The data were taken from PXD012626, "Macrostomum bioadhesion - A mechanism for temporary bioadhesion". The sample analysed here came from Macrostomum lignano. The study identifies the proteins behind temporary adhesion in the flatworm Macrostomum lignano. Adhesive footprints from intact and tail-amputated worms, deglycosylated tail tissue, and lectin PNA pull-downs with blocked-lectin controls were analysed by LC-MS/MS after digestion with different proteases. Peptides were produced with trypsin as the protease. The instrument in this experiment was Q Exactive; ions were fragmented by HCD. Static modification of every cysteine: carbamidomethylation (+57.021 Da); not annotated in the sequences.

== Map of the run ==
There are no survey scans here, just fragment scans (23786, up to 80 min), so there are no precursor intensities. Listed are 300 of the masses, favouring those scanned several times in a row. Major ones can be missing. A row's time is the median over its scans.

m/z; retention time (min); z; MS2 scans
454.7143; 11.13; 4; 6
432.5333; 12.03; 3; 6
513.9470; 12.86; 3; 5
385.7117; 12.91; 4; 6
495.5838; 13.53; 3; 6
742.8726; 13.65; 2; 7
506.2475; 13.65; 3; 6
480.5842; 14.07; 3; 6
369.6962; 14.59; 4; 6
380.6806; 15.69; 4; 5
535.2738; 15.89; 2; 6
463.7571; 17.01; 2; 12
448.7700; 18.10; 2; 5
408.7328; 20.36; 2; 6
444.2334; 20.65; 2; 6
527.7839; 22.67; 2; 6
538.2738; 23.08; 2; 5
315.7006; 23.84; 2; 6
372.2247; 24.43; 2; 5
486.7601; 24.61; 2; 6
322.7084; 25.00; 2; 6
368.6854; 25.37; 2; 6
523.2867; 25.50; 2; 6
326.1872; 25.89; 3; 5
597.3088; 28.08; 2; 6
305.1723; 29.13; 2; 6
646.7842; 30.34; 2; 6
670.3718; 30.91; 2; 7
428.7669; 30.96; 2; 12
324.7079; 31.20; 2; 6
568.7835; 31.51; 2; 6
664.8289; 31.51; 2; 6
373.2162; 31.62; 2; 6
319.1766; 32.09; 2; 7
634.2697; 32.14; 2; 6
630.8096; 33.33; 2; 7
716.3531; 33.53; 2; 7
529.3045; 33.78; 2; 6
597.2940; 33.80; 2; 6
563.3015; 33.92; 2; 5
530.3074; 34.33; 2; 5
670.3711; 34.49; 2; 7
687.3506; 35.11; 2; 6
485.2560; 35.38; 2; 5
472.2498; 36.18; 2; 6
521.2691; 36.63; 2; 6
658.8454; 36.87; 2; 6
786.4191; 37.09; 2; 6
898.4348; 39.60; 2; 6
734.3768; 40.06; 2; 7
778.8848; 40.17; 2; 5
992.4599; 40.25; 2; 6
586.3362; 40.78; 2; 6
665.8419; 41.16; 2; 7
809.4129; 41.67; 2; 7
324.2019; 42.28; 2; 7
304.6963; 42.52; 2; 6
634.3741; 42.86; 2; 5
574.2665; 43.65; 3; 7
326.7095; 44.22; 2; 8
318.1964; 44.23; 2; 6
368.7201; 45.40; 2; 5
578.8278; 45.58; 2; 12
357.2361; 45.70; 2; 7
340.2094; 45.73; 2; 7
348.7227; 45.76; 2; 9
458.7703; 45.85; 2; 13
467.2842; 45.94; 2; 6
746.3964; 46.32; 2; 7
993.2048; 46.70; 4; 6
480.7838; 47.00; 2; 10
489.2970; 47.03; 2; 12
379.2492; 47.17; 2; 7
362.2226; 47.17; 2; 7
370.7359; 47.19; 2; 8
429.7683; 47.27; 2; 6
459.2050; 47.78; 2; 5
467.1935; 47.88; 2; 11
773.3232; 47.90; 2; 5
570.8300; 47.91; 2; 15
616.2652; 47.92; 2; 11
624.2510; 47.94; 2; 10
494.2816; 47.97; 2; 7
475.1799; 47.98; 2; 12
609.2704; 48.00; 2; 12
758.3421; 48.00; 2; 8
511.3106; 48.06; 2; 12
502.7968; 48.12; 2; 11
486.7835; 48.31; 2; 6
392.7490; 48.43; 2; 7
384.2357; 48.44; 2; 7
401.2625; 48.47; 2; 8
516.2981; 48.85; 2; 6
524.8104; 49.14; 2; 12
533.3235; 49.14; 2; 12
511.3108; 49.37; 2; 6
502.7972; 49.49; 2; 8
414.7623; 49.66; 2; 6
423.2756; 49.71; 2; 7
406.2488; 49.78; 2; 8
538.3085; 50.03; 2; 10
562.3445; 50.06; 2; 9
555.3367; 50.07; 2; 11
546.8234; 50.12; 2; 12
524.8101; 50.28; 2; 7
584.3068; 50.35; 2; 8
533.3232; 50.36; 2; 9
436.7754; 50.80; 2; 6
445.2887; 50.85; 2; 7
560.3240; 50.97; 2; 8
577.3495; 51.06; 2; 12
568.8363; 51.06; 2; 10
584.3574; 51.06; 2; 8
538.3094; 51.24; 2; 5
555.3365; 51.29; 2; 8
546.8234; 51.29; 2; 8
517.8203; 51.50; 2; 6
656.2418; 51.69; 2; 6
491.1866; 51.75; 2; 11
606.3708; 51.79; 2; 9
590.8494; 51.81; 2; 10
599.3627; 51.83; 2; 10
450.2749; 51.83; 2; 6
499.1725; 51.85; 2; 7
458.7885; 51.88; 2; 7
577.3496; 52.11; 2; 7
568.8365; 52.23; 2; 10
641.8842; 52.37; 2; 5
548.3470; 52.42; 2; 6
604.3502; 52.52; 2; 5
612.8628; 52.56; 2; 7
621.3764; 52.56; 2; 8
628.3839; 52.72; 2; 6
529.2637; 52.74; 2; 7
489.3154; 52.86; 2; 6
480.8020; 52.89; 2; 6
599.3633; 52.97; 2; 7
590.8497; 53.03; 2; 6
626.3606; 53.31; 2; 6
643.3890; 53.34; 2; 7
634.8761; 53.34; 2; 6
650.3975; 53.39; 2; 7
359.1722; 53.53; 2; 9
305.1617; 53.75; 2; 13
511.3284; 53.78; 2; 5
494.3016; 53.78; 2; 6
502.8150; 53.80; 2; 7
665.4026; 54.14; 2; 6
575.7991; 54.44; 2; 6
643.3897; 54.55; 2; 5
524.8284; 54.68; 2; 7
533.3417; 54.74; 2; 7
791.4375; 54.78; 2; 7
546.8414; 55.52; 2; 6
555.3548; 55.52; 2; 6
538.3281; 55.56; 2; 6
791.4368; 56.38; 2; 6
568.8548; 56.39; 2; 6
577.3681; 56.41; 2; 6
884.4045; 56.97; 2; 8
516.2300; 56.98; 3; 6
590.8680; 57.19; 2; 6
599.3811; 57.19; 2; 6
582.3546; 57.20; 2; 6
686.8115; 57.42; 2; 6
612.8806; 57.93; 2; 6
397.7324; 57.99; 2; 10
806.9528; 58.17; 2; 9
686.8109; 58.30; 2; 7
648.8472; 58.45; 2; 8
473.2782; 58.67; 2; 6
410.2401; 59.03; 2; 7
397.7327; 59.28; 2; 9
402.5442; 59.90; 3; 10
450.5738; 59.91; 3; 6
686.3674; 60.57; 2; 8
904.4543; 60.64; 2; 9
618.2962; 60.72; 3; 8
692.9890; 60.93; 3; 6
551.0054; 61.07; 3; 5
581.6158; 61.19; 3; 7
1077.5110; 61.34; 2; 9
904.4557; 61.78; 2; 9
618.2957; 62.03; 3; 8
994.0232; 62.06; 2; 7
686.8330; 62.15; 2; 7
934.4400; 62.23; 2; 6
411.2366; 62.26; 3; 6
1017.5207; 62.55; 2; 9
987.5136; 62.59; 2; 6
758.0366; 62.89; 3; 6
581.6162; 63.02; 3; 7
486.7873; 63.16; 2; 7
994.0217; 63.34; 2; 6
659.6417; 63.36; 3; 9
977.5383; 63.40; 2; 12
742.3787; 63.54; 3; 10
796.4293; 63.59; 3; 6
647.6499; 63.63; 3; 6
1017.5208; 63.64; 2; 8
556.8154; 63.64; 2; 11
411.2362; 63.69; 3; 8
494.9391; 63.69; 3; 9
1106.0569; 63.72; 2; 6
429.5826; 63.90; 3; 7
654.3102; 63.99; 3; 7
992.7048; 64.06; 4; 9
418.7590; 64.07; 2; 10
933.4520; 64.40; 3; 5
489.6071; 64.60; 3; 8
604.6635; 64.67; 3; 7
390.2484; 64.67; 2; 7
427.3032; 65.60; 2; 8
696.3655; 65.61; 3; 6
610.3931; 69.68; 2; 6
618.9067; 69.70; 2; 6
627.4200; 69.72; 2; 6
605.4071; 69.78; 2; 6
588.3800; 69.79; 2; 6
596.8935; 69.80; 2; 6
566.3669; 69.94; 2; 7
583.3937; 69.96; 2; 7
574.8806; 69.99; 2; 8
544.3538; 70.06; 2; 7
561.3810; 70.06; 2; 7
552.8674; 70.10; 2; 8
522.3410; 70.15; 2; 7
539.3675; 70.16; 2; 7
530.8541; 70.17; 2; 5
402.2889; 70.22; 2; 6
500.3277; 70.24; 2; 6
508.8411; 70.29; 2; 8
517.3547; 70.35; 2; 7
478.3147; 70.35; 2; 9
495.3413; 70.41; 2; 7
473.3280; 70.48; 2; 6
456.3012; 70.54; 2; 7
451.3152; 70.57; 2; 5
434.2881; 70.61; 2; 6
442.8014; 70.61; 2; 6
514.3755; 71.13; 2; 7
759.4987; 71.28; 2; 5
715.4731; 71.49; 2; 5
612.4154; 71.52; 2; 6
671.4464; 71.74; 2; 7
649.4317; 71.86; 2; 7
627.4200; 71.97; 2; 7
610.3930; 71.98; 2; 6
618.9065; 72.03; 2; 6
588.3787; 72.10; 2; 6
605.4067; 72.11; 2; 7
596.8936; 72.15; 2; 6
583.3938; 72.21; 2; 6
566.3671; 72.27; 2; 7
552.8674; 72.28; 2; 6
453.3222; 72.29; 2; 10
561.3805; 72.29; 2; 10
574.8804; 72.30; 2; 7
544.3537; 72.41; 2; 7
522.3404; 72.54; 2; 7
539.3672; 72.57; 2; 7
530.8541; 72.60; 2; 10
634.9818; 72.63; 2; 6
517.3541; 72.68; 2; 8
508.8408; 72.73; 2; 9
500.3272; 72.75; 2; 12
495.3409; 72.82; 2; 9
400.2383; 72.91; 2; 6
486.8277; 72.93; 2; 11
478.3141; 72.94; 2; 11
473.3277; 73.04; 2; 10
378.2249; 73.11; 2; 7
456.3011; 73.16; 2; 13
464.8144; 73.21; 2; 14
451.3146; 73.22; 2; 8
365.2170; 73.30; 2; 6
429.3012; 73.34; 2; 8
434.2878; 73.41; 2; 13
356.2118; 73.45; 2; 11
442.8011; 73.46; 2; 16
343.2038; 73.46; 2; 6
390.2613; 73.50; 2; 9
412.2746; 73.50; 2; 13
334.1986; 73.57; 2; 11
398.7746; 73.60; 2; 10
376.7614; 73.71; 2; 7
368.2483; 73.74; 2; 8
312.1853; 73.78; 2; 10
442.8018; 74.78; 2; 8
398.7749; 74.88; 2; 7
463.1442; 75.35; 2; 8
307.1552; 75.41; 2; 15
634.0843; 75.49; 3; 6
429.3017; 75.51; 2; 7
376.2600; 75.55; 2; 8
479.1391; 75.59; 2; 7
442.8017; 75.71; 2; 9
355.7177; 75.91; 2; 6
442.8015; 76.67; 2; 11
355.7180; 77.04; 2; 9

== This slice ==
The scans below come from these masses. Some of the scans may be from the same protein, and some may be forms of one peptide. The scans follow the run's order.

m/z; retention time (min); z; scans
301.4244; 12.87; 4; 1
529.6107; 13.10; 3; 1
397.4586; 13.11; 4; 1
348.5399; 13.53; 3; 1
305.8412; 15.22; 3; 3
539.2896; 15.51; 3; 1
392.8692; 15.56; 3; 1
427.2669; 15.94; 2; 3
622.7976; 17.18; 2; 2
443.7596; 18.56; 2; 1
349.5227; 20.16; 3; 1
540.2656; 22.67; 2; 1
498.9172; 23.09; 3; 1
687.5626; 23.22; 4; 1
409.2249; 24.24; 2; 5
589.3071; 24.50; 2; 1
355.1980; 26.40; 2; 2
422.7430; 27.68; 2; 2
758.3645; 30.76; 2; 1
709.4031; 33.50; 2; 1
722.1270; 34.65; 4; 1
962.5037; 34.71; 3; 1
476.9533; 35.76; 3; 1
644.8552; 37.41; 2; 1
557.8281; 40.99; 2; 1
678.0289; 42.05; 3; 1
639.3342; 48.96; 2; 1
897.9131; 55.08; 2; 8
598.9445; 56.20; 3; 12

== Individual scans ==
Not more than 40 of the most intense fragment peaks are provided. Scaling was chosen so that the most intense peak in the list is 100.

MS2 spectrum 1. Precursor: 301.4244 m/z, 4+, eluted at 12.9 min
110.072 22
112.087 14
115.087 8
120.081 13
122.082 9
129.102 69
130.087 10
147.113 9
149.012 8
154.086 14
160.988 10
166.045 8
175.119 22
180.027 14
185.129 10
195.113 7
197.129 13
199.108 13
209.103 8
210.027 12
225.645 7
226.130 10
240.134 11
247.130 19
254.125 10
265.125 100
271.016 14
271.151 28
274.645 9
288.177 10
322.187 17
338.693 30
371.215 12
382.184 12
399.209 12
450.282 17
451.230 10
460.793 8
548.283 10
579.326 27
Fragment assignments: [(147.113, "y1"), (450.282, "y3"), (225.645, "y3(2+)"), (579.326, "y4"), (338.693, "y5(2+)"), (226.130, "y5(3+)"), (271.151, "b2"), (399.209, "b3"), (129.102, "y1-18"), (130.087, "y1-17"), (254.125, "b2-17"), (382.184, "b3-17"), (371.215, "a3"), (112.087, "imm. R-17"), (120.081, "imm. F")]
Rank 1: RNQKPEFRK, 99%

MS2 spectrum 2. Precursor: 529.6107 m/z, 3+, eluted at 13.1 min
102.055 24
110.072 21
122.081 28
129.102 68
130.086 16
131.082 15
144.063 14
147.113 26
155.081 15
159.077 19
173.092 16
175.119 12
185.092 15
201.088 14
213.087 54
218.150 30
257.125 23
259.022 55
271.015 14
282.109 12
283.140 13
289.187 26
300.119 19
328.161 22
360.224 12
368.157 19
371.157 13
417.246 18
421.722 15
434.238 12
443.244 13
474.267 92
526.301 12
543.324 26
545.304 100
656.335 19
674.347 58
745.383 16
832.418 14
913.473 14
Fragment assignments: [(147.113, "y1"), (218.150, "y2"), (289.187, "y3"), (360.224, "y4"), (417.246, "y5"), (474.267, "y6"), (545.304, "y7"), (674.347, "y8"), (745.383, "y9"), (832.418, "y10"), (129.102, "b2(2+)"), (543.324, "b5"), (421.722, "b8(2+)"), (913.473, "b9"), (130.086, "y1-17"), (656.335, "y8-18"), (526.301, "b5-17"), (131.082, "int. SA-28"), (159.077, "int. SA"), (173.092, "int. AE-28"), (185.092, "int. PD-28"), (201.088, "int. AE"), (213.087, "int. PD"), (257.125, "int. AGGA"), (282.109, "int. PDS-18"), (300.119, "int. PDS"), (371.157, "int. SAPD"), (102.055, "imm. E")]
Rank 1: KKQSAPDSAEAGGAAAK, 99%

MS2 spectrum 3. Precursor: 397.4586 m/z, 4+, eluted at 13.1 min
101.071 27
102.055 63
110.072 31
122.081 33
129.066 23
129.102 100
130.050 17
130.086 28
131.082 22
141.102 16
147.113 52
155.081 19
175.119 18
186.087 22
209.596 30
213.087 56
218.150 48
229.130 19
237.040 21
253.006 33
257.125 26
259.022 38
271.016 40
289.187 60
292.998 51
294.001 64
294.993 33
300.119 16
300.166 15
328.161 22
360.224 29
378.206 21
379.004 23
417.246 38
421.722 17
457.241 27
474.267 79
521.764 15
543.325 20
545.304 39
Same neutral mass as scan 2, at another charge and at about the same time. Recurring here: scan 2's b8(2+), y1, y2, y3, y4, y5, y6 and y7.
Fragment assignments: [(147.113, "y1"), (218.150, "y2"), (289.187, "y3"), (360.224, "y4"), (417.246, "y5"), (474.267, "y6"), (545.304, "y7"), (129.102, "b2(2+)"), (543.325, "b5"), (378.206, "b7(2+)"), (421.722, "b8(2+)"), (457.241, "b9(2+)"), (521.764, "b10(2+)"), (130.086, "y1-17"), (129.066, "int. AG"), (186.087, "int. AGG"), (213.087, "int. PD"), (257.125, "int. AGGA"), (300.119, "int. PDS"), (101.071, "imm. Q"), (102.055, "imm. E")]
Rank 1: KKQSAPDSAEAGGAAAK, 99%

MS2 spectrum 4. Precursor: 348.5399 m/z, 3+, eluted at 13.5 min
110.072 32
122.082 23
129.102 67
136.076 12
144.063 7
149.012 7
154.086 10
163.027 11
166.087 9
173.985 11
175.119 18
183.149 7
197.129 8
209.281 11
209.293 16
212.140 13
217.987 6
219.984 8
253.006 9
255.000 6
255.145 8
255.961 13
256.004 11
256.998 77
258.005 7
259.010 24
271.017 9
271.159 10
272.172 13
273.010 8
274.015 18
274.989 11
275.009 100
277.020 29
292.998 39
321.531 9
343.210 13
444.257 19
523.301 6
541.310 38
Fragment assignments: [(175.119, "y1"), (272.172, "y2"), (343.210, "y3"), (444.257, "y4"), (541.310, "y5"), (271.159, "y5(2+)"), (255.145, "y2-17"), (523.301, "y5-18")]
Rank 1: KVM[Oxidation]KPTAPR, 99%

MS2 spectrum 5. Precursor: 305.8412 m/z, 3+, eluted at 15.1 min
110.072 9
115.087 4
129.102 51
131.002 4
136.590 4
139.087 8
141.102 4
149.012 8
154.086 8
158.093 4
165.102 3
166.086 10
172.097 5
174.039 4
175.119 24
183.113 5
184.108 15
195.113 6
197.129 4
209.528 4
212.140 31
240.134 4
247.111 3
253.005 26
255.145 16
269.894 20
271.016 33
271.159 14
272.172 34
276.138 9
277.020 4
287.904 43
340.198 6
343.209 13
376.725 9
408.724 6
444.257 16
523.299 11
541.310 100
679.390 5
Relative to scan 4, the neutral mass is about 128.10 Da lighter. Shared peaks include that scan's y1, y2, y3, y4, y5 and y5(2+).
Fragment assignments: [(175.119, "y1"), (272.172, "y2"), (136.590, "y2(2+)"), (343.209, "y3"), (444.257, "y4"), (541.310, "y5"), (271.159, "y5(2+)"), (408.724, "y7(2+)"), (247.111, "b2"), (158.093, "y1-17"), (255.145, "y2-17"), (523.299, "y5-18"), (376.725, "y7-64(2+)"), (183.113, "b2-64"), (276.138, "int. M[Oxidation]K")]
Rank 1: VM[Oxidation]KPTAPR, 99%

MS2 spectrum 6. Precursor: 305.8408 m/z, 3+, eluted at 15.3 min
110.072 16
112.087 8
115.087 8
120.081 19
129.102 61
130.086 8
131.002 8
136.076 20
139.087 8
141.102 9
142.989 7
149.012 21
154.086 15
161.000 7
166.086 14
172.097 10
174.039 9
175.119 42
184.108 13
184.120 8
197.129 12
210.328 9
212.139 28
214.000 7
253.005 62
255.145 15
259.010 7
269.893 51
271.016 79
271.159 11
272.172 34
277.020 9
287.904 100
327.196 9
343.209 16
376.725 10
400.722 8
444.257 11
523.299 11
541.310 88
The same precursor as scan 5 and at about the same time. Recurring here: that scan's y1, y2, y3, y4, y5 and y5(2+).
Fragment assignments: [(175.119, "y1"), (272.172, "y2"), (343.209, "y3"), (444.257, "y4"), (541.310, "y5"), (271.159, "y5(2+)"), (255.145, "y2-17"), (523.299, "y5-18"), (112.087, "imm. R-17")]
Rank 1: VM[Oxidation]KPTAPR, 99%

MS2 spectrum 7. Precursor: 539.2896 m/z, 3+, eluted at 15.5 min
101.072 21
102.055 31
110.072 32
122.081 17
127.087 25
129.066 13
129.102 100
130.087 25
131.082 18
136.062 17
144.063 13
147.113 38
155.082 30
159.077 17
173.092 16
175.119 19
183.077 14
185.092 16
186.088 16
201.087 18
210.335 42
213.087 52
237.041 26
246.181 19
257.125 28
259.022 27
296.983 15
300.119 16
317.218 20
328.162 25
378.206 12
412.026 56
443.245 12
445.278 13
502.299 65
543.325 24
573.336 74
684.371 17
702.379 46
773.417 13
Fragment assignments: [(147.113, "y1"), (246.181, "y2"), (317.218, "y3"), (445.278, "y5"), (502.299, "y6"), (573.336, "y7"), (702.379, "y8"), (773.417, "y9"), (129.102, "b2(2+)"), (543.325, "b5"), (378.206, "b7(2+)"), (130.087, "y1-17"), (684.371, "y8-18"), (129.066, "int. AG"), (131.082, "int. SA-28"), (159.077, "int. SA"), (173.092, "int. AE-28"), (183.077, "int. AE-18"), (185.092, "int. PD-28"), (186.088, "int. AGG"), (201.087, "int. AE"), (213.087, "int. PD"), (257.125, "int. AGGA"), (300.119, "int. PDS"), (101.072, "imm. Q"), (102.055, "imm. E")]
Rank 1: KKQSAPDSAEAGGAAVK picked at isotope +1, 99%

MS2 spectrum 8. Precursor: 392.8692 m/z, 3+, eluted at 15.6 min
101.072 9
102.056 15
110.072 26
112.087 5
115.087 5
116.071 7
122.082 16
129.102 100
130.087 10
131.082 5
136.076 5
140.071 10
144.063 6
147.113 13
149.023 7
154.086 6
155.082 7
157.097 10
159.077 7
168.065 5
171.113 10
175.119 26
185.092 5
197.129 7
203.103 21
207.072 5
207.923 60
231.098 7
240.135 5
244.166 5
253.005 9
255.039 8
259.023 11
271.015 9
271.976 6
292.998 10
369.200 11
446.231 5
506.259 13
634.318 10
Fragment assignments: [(175.119, "y1"), (369.200, "y3"), (506.259, "y4"), (634.318, "y5"), (446.231, "y8(2+)"), (157.097, "b2"), (129.102, "a2"), (101.072, "imm. Q"), (102.056, "imm. E"), (110.072, "imm. H"), (112.087, "imm. R-17")]
Rank 1: GVESAVQHGHR, 99%

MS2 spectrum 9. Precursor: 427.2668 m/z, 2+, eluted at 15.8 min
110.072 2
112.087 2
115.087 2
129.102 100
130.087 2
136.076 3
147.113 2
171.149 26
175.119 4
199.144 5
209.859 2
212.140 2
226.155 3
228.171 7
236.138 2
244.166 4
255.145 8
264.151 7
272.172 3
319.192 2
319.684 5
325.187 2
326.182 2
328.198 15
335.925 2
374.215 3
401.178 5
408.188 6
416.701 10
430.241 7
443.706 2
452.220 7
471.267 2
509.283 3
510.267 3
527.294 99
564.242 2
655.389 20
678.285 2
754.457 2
Fragment assignments: [(175.119, "y1"), (272.172, "y2"), (430.241, "y4"), (527.294, "y5"), (264.151, "y5(2+)"), (655.389, "y6"), (328.198, "y6(2+)"), (754.457, "y7"), (199.144, "b2"), (255.145, "y2-17"), (326.182, "y3-17"), (509.283, "y5-18"), (510.267, "y5-17"), (319.192, "y6-18(2+)"), (319.684, "y6-17(2+)"), (171.149, "a2"), (226.155, "int. KP"), (228.171, "int. VK"), (112.087, "imm. R-17")]
Rank 1: VVKPSAPR, 99%

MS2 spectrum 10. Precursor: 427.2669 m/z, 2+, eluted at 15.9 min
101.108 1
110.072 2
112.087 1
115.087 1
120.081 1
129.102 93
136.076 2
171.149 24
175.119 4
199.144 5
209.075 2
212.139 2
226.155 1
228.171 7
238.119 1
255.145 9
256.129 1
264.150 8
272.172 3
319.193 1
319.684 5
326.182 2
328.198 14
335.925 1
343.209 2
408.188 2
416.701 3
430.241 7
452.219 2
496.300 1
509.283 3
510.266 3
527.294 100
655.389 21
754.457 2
The same precursor as scan 9 and at about the same time. Recurring here: that scan's y1, y2, y4, y5, y5(2+), y6, y6(2+) and y7.
Fragment assignments: [(175.119, "y1"), (272.172, "y2"), (343.209, "y3"), (430.241, "y4"), (527.294, "y5"), (264.150, "y5(2+)"), (655.389, "y6"), (328.198, "y6(2+)"), (754.457, "y7"), (199.144, "b2"), (255.145, "y2-17"), (326.182, "y3-17"), (509.283, "y5-18"), (510.266, "y5-17"), (319.193, "y6-18(2+)"), (319.684, "y6-17(2+)"), (171.149, "a2"), (226.155, "int. KP"), (228.171, "int. VK"), (238.119, "int. PSA-18"), (256.129, "int. PSA"), (101.108, "imm. K"), (112.087, "imm. R-17")]
Rank 1: VVKPSAPR, 99%

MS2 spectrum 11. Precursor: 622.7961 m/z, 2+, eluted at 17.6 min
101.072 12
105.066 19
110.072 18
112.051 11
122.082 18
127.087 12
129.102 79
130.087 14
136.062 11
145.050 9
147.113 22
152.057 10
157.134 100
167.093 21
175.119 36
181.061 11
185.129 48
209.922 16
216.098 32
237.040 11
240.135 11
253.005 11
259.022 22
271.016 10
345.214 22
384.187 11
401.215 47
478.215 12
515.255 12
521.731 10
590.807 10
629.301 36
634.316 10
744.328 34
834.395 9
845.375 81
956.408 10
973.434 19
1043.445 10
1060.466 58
Fragment assignments: [(175.119, "y1"), (401.215, "y3"), (515.255, "y4"), (629.301, "y5"), (744.328, "y6"), (845.375, "y7"), (973.434, "y8"), (1060.466, "y9"), (185.129, "b2"), (384.187, "y3-17"), (956.408, "y8-17"), (478.215, "y8-18(2+)"), (1043.445, "y9-17"), (521.731, "y9-18(2+)"), (157.134, "a2"), (216.098, "int. SQ"), (101.072, "imm. Q")]
Rank 1: ALSQTDNNPER, 99%

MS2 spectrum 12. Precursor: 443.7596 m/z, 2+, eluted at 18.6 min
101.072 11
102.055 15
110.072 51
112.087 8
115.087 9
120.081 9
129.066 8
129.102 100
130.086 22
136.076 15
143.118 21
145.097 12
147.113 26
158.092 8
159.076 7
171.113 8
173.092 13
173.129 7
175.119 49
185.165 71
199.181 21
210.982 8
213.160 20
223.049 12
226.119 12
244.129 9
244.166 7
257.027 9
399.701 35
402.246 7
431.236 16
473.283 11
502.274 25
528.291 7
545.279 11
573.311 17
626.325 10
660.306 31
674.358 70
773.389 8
Fragment assignments: [(175.119, "y1"), (431.236, "y4"), (502.274, "y5"), (573.311, "y6"), (674.358, "y7"), (213.160, "b2"), (158.092, "y1-17"), (185.165, "a2"), (226.119, "int. TAA-18"), (244.129, "int. TAA"), (101.072, "imm. Q"), (112.087, "imm. R-17")]
Rank 1: VITAAGAQR, 99%

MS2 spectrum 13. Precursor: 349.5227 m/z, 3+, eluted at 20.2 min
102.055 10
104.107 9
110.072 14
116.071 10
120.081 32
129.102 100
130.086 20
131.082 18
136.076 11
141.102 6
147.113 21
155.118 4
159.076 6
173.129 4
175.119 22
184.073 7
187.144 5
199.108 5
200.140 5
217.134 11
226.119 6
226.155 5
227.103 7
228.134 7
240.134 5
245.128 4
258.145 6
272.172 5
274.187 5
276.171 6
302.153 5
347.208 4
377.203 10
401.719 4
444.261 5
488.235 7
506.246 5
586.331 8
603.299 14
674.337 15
Fragment assignments: [(147.113, "y1"), (377.203, "y3"), (506.246, "y4"), (603.299, "y5"), (302.153, "y5(2+)"), (674.337, "y6"), (401.719, "y7(2+)"), (245.128, "b2"), (444.261, "b4"), (129.102, "y1-18"), (130.086, "y1-17"), (258.145, "y2-18"), (488.235, "y4-18"), (217.134, "a2"), (347.208, "int. FKA"), (102.055, "imm. E"), (120.081, "imm. F")]
Rank 1: PFKAPETEK, 99%

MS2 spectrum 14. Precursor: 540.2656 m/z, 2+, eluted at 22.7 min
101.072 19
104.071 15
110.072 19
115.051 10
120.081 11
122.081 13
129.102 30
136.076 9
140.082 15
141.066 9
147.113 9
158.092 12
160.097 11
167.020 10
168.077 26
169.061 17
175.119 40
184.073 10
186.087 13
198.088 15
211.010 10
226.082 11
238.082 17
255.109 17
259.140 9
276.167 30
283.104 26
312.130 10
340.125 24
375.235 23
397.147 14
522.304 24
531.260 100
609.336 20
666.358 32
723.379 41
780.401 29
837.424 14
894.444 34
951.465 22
Fragment assignments: [(175.119, "y1"), (276.167, "y2"), (375.235, "y3"), (522.304, "y4"), (609.336, "y5"), (666.358, "y6"), (723.379, "y7"), (780.401, "y8"), (837.424, "y9"), (894.444, "y10"), (951.465, "y11"), (186.087, "b2"), (259.140, "y2-17"), (168.077, "b2-18"), (169.061, "b2-17"), (226.082, "b3-17"), (283.104, "b4-17"), (340.125, "b5-17"), (397.147, "b6-17"), (101.072, "a1"), (158.092, "a2"), (531.260, "p-18(2+)"), (115.051, "int. GG"), (120.081, "imm. F")]
Rank 1: QGGGGGGSFVTR, 99%

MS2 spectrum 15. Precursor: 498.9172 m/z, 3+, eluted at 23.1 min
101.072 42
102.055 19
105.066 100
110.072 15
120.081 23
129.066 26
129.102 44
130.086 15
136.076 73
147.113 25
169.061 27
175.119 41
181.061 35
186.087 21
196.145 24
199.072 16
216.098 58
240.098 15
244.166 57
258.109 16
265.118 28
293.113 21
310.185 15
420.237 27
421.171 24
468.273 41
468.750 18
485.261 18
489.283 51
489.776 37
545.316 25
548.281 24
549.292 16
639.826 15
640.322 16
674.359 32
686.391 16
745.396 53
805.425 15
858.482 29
Fragment assignments: [(147.113, "y1"), (545.316, "y4"), (674.359, "y5"), (745.396, "y6"), (858.482, "y7"), (639.826, "y10(2+)"), (216.098, "b2"), (129.102, "y1-18"), (130.086, "y1-17"), (485.261, "y8-17(2+)"), (549.292, "y9-18(2+)"), (199.072, "b2-17"), (421.171, "int. QYE"), (101.072, "imm. Q"), (102.055, "imm. E"), (136.076, "imm. Y"), (640.322, "y10(2+) M+1")]
Rank 1: SQYEQLAEQNRK picked at isotope +1, 90%

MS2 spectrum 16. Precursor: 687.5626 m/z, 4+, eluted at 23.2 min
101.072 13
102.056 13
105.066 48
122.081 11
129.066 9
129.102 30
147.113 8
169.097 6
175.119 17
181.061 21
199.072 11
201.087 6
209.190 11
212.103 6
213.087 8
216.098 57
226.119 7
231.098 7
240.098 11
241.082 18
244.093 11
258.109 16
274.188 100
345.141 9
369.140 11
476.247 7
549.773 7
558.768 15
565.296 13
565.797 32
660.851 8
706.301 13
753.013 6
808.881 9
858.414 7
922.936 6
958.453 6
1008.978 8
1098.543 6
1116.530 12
Fragment assignments: [(175.119, "y1"), (274.188, "y2"), (476.247, "y4"), (706.301, "y6"), (1116.530, "y10"), (558.768, "y10(2+)"), (808.881, "y14(2+)"), (858.414, "y15(2+)"), (922.936, "y16(2+)"), (958.453, "y17(2+)"), (1008.978, "y18(2+)"), (216.098, "b2"), (345.141, "b3"), (199.072, "b2-17"), (201.087, "int. AE"), (212.103, "int. PN"), (213.087, "int. ET-18"), (231.098, "int. ET"), (240.098, "int. QE-18"), (258.109, "int. QE"), (101.072, "imm. Q"), (102.056, "imm. E")]
Rank 1: SQEEQETAEVNKEEPNAKDDSDVR, 99%

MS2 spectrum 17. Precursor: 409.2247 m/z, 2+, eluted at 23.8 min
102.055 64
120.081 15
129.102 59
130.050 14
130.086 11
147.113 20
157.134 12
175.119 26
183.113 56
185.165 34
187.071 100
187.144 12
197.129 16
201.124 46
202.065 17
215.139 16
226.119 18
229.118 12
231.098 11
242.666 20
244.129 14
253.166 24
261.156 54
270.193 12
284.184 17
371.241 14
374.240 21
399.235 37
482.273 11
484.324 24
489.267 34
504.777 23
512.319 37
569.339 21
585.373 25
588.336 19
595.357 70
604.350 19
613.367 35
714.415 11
Fragment assignments: [(270.193, "b2"), (399.235, "b3"), (512.319, "b4"), (613.367, "b5"), (187.071, "y2-18"), (253.166, "b2-17"), (595.357, "b5-18"), (371.241, "a3"), (484.324, "a4"), (585.373, "a5"), (102.055, "imm. E")]
Rank 1: LRELTEG, 55%

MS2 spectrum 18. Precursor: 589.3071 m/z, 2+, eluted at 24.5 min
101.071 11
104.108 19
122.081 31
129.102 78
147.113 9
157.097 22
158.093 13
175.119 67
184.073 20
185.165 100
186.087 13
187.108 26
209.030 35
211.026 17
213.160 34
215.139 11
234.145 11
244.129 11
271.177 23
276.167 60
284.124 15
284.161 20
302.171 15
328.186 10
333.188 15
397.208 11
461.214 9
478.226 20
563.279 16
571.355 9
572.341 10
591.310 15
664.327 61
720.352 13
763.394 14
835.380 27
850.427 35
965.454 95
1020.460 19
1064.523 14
Fragment assignments: [(175.119, "y1"), (333.188, "y3"), (563.279, "y5"), (664.327, "y6"), (763.394, "y7"), (850.427, "y8"), (965.454, "y9"), (1064.523, "y10"), (213.160, "b2"), (328.186, "b3"), (158.093, "y1-17"), (397.208, "b4-18"), (185.165, "a2"), (187.108, "int. SV"), (284.161, "int. VTT-18"), (302.171, "int. VTT")]
Rank 1: IVDSVTTETGR, 99%

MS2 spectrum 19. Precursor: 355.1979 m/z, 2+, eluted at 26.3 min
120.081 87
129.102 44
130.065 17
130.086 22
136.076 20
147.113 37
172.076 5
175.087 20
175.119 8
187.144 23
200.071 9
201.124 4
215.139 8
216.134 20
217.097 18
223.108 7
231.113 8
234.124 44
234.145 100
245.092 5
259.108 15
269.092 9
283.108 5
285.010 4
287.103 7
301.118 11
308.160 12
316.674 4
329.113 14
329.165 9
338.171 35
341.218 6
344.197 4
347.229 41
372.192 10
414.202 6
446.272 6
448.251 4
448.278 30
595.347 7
Fragment assignments: [(147.113, "y1"), (347.229, "y3"), (448.278, "y4"), (595.347, "y5"), (129.102, "y1-18"), (130.086, "y1-17"), (234.124, "a3"), (120.081, "imm. F")]
Rank 1: GGFTTVK, 85%

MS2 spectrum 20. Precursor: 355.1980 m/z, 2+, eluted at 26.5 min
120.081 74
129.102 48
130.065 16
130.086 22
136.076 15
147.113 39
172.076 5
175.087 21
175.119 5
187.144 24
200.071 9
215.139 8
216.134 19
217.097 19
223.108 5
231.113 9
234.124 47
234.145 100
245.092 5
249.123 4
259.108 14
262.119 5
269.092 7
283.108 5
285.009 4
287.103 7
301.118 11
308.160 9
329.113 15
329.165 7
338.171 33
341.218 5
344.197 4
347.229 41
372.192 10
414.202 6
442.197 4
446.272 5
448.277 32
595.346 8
The same precursor as scan 19 and at about the same time. Shared peaks include that scan's y1, y3, y4 and y5.
Fragment assignments: [(147.113, "y1"), (347.229, "y3"), (448.277, "y4"), (595.346, "y5"), (262.119, "b3"), (129.102, "y1-18"), (130.086, "y1-17"), (234.124, "a3"), (120.081, "imm. F")]
Rank 1: GGFTTVK, 70%

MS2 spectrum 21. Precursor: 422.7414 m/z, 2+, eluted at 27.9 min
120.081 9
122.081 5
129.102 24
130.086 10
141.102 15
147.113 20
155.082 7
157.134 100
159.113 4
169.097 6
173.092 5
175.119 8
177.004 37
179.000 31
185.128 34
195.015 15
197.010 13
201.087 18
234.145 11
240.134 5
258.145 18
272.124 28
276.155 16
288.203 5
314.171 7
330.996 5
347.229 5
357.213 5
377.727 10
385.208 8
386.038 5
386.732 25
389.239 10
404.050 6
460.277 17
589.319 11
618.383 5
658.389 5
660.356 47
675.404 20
Fragment assignments: [(147.113, "y1"), (276.155, "y2"), (389.239, "y3"), (460.277, "y4"), (589.319, "y5"), (660.356, "y6"), (185.128, "b2"), (385.208, "b4"), (129.102, "y1-18"), (130.086, "y1-17"), (258.145, "y2-18"), (157.134, "a2"), (357.213, "a4"), (173.092, "int. AE-28"), (201.087, "int. AE"), (272.124, "int. AEA"), (314.171, "int. LAE")]
Rank 1: ALAEALEK, 99%

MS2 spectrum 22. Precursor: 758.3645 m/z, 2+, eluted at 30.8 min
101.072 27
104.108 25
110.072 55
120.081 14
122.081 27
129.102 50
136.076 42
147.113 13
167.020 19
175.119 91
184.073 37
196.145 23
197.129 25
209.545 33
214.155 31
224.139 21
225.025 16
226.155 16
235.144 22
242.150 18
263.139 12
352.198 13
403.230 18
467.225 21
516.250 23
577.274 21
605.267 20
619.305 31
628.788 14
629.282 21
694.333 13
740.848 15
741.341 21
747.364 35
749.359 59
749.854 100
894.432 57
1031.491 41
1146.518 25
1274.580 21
Fragment assignments: [(175.119, "y1"), (403.230, "y3"), (619.305, "y5"), (747.364, "y6"), (894.432, "y7"), (1031.491, "y8"), (516.250, "y8(2+)"), (1146.518, "y9"), (1274.580, "y10"), (694.333, "y11(2+)"), (242.150, "b2"), (628.788, "y10-18(2+)"), (629.282, "y10-17(2+)"), (224.139, "b2-18"), (352.198, "b3-18"), (467.225, "b4-18"), (605.267, "b5-17"), (101.072, "a1"), (214.155, "a2"), (749.359, "p-18(2+)"), (749.854, "p-17(2+)"), (110.072, "imm. H"), (120.081, "imm. F")]
Rank 1: QLQDHFQSEIDR, 99%

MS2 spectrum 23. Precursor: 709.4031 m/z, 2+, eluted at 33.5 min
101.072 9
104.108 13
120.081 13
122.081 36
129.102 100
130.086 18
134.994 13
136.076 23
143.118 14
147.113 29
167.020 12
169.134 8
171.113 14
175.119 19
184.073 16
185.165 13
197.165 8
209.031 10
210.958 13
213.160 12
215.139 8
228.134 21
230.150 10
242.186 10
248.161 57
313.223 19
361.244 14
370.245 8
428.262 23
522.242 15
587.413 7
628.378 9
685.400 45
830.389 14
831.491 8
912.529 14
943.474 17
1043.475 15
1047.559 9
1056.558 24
Fragment assignments: [(147.113, "y1"), (248.161, "y2"), (361.244, "y3"), (587.413, "y5"), (1047.559, "y9"), (242.186, "b2"), (370.245, "b3"), (830.389, "b7"), (943.474, "b8"), (1056.558, "b9"), (129.102, "y1-18"), (130.086, "y1-17"), (230.150, "y2-18"), (101.072, "imm. Q")]
Rank 1: KLQEESDLLITK picked at isotope +1, 99%

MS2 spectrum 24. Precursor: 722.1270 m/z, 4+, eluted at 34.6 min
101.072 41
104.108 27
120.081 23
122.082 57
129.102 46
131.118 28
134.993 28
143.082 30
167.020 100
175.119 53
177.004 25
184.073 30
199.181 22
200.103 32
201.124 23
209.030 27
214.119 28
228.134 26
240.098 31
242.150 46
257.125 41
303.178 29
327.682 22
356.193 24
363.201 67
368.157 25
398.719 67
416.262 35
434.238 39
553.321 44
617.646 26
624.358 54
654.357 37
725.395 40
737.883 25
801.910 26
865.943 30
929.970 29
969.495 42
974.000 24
Fragment assignments: [(175.119, "y1"), (303.178, "y2"), (416.262, "y3"), (553.321, "y4"), (624.358, "y5"), (974.000, "y16(2+)"), (242.150, "b2"), (654.357, "b7"), (725.395, "b8"), (737.883, "y12-17(2+)"), (801.910, "y13-17(2+)"), (865.943, "y14-17(2+)"), (929.970, "y15-17(2+)"), (214.119, "int. AAA"), (356.193, "int. QQV"), (101.072, "imm. Q")]
Rank 1: LQQAAAAAAAAAQQQQQQQQQVAHLQR picked at isotope +1, 80%

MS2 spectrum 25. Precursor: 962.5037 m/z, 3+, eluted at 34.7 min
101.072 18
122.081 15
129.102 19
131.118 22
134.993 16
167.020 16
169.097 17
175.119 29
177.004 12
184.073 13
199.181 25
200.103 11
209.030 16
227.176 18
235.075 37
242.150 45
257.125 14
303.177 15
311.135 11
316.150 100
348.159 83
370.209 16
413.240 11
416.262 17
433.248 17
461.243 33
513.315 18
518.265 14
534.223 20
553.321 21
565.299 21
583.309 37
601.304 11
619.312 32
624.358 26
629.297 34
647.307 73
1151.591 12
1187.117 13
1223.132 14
Fragment assignments: [(175.119, "y1"), (303.177, "y2"), (416.262, "y3"), (553.321, "y4"), (624.358, "y5"), (1151.591, "y21(2+)"), (1187.117, "y22(2+)"), (242.150, "b2"), (370.209, "b3"), (101.072, "imm. Q")]
Rank 1: LQQAAAAAAAAAQQQQQQQQQVAHLQR picked at isotope +1, 90%

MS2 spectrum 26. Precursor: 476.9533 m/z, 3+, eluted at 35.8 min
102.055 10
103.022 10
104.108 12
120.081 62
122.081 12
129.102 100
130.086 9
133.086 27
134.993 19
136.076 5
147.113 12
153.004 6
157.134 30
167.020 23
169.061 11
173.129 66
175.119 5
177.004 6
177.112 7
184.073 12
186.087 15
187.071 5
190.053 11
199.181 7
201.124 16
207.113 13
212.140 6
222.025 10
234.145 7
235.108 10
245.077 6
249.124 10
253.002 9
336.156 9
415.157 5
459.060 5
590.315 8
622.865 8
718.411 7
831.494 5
Fragment assignments: [(147.113, "y1"), (234.145, "y2"), (590.315, "y5"), (718.411, "y6"), (831.494, "y7"), (622.865, "y11(2+)"), (129.102, "y1-18"), (130.086, "y1-17"), (157.134, "a2")]
Rank 1: AIKDAVLKDLQSK, 90%

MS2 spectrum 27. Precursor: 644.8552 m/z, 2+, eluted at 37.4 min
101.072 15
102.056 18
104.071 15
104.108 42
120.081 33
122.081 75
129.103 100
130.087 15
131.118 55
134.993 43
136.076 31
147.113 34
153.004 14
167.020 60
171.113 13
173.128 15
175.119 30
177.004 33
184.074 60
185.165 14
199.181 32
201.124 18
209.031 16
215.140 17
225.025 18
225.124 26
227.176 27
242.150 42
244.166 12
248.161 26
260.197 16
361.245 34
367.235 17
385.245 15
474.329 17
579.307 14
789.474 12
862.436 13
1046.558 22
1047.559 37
Fragment assignments: [(147.113, "y1"), (248.161, "y2"), (361.245, "y3"), (474.329, "y4"), (789.474, "y7"), (1047.559, "y9"), (242.150, "b2"), (129.103, "y1-18"), (130.087, "y1-17"), (579.307, "y10-18(2+)"), (225.124, "b2-17"), (101.072, "imm. Q"), (102.056, "imm. E")]
Rank 1: LQEESDLLITK, 99%

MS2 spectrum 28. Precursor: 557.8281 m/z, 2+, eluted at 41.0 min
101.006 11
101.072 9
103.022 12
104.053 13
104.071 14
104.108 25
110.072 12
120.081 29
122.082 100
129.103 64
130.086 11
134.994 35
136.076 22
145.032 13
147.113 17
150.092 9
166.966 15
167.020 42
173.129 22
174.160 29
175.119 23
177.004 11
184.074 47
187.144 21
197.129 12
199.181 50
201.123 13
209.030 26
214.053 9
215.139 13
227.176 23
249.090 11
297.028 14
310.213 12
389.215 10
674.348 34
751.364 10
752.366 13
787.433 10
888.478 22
Fragment assignments: [(147.113, "y1"), (389.215, "y4"), (674.348, "y7"), (787.433, "y8"), (888.478, "y9"), (227.176, "b2"), (129.103, "y1-18"), (130.086, "y1-17"), (310.213, "b3-18"), (199.181, "a2")]
Rank 1: ILTLGLDNAGK, 99%

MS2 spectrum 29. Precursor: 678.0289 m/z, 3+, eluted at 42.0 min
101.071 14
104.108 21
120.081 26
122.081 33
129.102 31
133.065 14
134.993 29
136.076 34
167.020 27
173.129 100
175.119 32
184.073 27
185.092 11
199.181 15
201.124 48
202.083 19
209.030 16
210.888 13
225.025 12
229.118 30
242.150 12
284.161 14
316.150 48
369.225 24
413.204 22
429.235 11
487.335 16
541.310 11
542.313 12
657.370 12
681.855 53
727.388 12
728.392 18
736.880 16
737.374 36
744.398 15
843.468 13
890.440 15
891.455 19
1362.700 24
Fragment assignments: [(175.119, "y1"), (487.335, "y4"), (1362.700, "y12"), (681.855, "y12(2+)"), (201.124, "b2"), (316.150, "b3"), (429.235, "b4"), (542.313, "b5"), (736.880, "y13-18(2+)"), (737.374, "y13-17(2+)"), (173.129, "a2"), (185.092, "int. PS"), (229.118, "int. ID"), (242.150, "int. LQ"), (101.071, "imm. Q"), (120.081, "imm. F")]
Rank 1: SIDLLQPSGKEDFDKLAR, 90%

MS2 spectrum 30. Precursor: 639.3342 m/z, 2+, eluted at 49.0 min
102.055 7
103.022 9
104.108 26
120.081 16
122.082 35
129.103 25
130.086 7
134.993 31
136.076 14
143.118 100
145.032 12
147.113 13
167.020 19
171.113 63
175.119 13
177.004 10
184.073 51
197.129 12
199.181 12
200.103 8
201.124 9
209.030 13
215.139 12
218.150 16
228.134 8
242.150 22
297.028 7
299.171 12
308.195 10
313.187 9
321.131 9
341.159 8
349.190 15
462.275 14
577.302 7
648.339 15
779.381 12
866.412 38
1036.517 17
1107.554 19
Fragment assignments: [(147.113, "y1"), (218.150, "y2"), (349.190, "y3"), (462.275, "y4"), (577.302, "y5"), (648.339, "y6"), (779.381, "y7"), (866.412, "y8"), (1036.517, "y10"), (1107.554, "y11"), (171.113, "b2"), (242.150, "b3"), (299.171, "b4"), (129.103, "y1-18"), (130.086, "y1-17"), (201.124, "y2-17"), (143.118, "a2"), (228.134, "int. VAG")]
Rank 1: AVAGLSMADLMAK, 99%

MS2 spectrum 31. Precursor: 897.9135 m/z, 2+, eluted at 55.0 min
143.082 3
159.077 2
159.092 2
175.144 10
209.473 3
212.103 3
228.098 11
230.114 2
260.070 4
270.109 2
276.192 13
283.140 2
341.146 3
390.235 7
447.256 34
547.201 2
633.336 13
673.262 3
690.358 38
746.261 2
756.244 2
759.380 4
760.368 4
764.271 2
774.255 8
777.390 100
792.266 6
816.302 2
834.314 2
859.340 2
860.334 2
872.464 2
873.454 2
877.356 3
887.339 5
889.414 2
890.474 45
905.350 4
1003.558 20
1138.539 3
Fragment assignments: nothing assigned
Rank 1: unidentified

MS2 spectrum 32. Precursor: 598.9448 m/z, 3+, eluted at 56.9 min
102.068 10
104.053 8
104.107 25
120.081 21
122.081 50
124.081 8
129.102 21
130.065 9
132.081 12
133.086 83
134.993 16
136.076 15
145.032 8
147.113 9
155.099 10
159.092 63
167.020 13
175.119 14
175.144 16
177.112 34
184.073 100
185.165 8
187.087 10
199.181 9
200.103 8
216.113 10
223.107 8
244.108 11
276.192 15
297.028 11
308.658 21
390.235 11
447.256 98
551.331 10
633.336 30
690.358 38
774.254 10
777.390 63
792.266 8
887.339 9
Fragment assignments: nothing assigned
Rank 1: no reliable match

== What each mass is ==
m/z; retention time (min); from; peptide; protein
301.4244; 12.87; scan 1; RNQKPEFRK; Large ribosomal subunit protein eL24 (A0A267EZK0)
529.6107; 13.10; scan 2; KKQSAPDSAEAGGAAAK; a variant or close relative of Uncharacterized protein (A0A267F3Z1)
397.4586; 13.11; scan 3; KKQSAPDSAEAGGAAAK; a variant or close relative of Uncharacterized protein (A0A267F3Z1)
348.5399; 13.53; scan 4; KVM[Oxidation]KPTAPR; a variant or close relative of Large ribosomal subunit protein eL24 (A0A267EZK0)
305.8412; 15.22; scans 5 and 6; VM[Oxidation]KPTAPR; a variant or close relative of Large ribosomal subunit protein eL24 (A0A267EZK0)
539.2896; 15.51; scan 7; KKQSAPDSAEAGGAAVK picked at isotope +1; Uncharacterized protein (A0A267F3Z1)
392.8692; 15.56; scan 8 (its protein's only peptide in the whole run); GVESAVQHGHR; UspA domain-containing protein (A0A267FXM8) (rests on one peptide)
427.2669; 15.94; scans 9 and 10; VVKPSAPR; Large ribosomal subunit protein eL24 (A0A267EZK0)
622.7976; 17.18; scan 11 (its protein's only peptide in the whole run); ALSQTDNNPER; Ubiquitin carboxyl-terminal hydrolase (A0A267GB86) (rests on one peptide)
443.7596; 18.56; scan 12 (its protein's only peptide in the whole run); VITAAGAQR; E2F/DP family winged-helix DNA-binding domain-containing protein (A0A267E1J4) (rests on one peptide)
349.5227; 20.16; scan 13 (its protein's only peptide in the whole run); PFKAPETEK; Uncharacterized protein (A0A267EEM2) (rests on one peptide)
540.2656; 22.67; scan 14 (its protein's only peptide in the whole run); QGGGGGGSFVTR; RanBP2-type domain-containing protein (A0A267GPQ3) (rests on one peptide)
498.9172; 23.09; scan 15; SQYEQLAEQNRK picked at isotope +1; KRT10 of Homo sapiens (or a close relative), a contaminant
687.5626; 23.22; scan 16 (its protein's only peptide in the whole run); SQEEQETAEVNKEEPNAKDDSDVR; Ig-like domain-containing protein (A0A1I8G0Z5) (rests on one peptide)
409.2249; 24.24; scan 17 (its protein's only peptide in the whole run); LRELTEG (uncertain); Ribosomal protein L37a (A0A267F9T5), if the peptide is right (rests on one peptide)
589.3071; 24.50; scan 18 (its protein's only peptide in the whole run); IVDSVTTETGR; Methyl-accepting transducer domain-containing protein (A0A1I8IJU0) (rests on one peptide)
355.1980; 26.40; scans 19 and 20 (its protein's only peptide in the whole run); GGFTTVK; ANK_REP_REGION domain-containing protein (A0A1I8GHC5) (rests on one peptide)
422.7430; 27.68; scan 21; ALAEALEK; Uncharacterized protein (A0A267F3Z1)
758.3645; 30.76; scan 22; QLQDHFQSEIDR; long-chain-fatty-acid--CoA ligase (A0A267GRF3)
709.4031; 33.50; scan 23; KLQEESDLLITK picked at isotope +1; Uncharacterized protein (A0A267F3Z1)
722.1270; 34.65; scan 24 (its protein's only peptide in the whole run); LQQAAAAAAAAAQQQQQQQQQVAHLQR picked at isotope +1 (uncertain); RanBP2-type domain-containing protein (A0A267GPQ3), if the peptide is right (rests on one peptide)
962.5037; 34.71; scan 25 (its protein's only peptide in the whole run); LQQAAAAAAAAAQQQQQQQQQVAHLQR picked at isotope +1; RanBP2-type domain-containing protein (A0A267GPQ3) (rests on one peptide)
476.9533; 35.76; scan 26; AIKDAVLKDLQSK; long-chain-fatty-acid--CoA ligase (A0A267GRF3)
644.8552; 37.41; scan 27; LQEESDLLITK; Uncharacterized protein (A0A267F3Z1)
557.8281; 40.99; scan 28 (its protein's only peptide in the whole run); ILTLGLDNAGK; ADP-ribosylation factor-like protein 3 (A0A267ER53) (rests on one peptide)
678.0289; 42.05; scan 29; SIDLLQPSGKEDFDKLAR; Uncharacterized protein (A0A267F3Z1)
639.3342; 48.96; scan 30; AVAGLSMADLMAK; Large ribosomal subunit protein eL24 (A0A267EZK0)
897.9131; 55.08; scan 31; unknown; -
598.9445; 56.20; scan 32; unknown; -

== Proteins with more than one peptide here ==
- Scans 1, 4, 5, 6, 9, 10 and 30: 5 peptides of Large ribosomal subunit protein eL24 (BOX15_Mlig034119g1, A0A267EZK0) or of its close relatives.
- Scans 2, 3, 7, 21, 23, 27 and 29: 6 peptides of Uncharacterized protein (BOX15_Mlig010225g2, A0A267F3Z1) or of its close relatives.
- Scans 14 and 25: 2 peptides of RanBP2-type domain-containing protein (BOX15_Mlig007405g1, A0A267GPQ3). These scans cover residues 291-317 and 378-389 of its 640 residues. Scan 24 may belong here too.
- Scans 22 and 26: 2 peptides of long-chain-fatty-acid--CoA ligase (BOX15_Mlig030308g1, A0A267GRF3). These scans cover residues 655-667 and 705-716 of its 722 residues.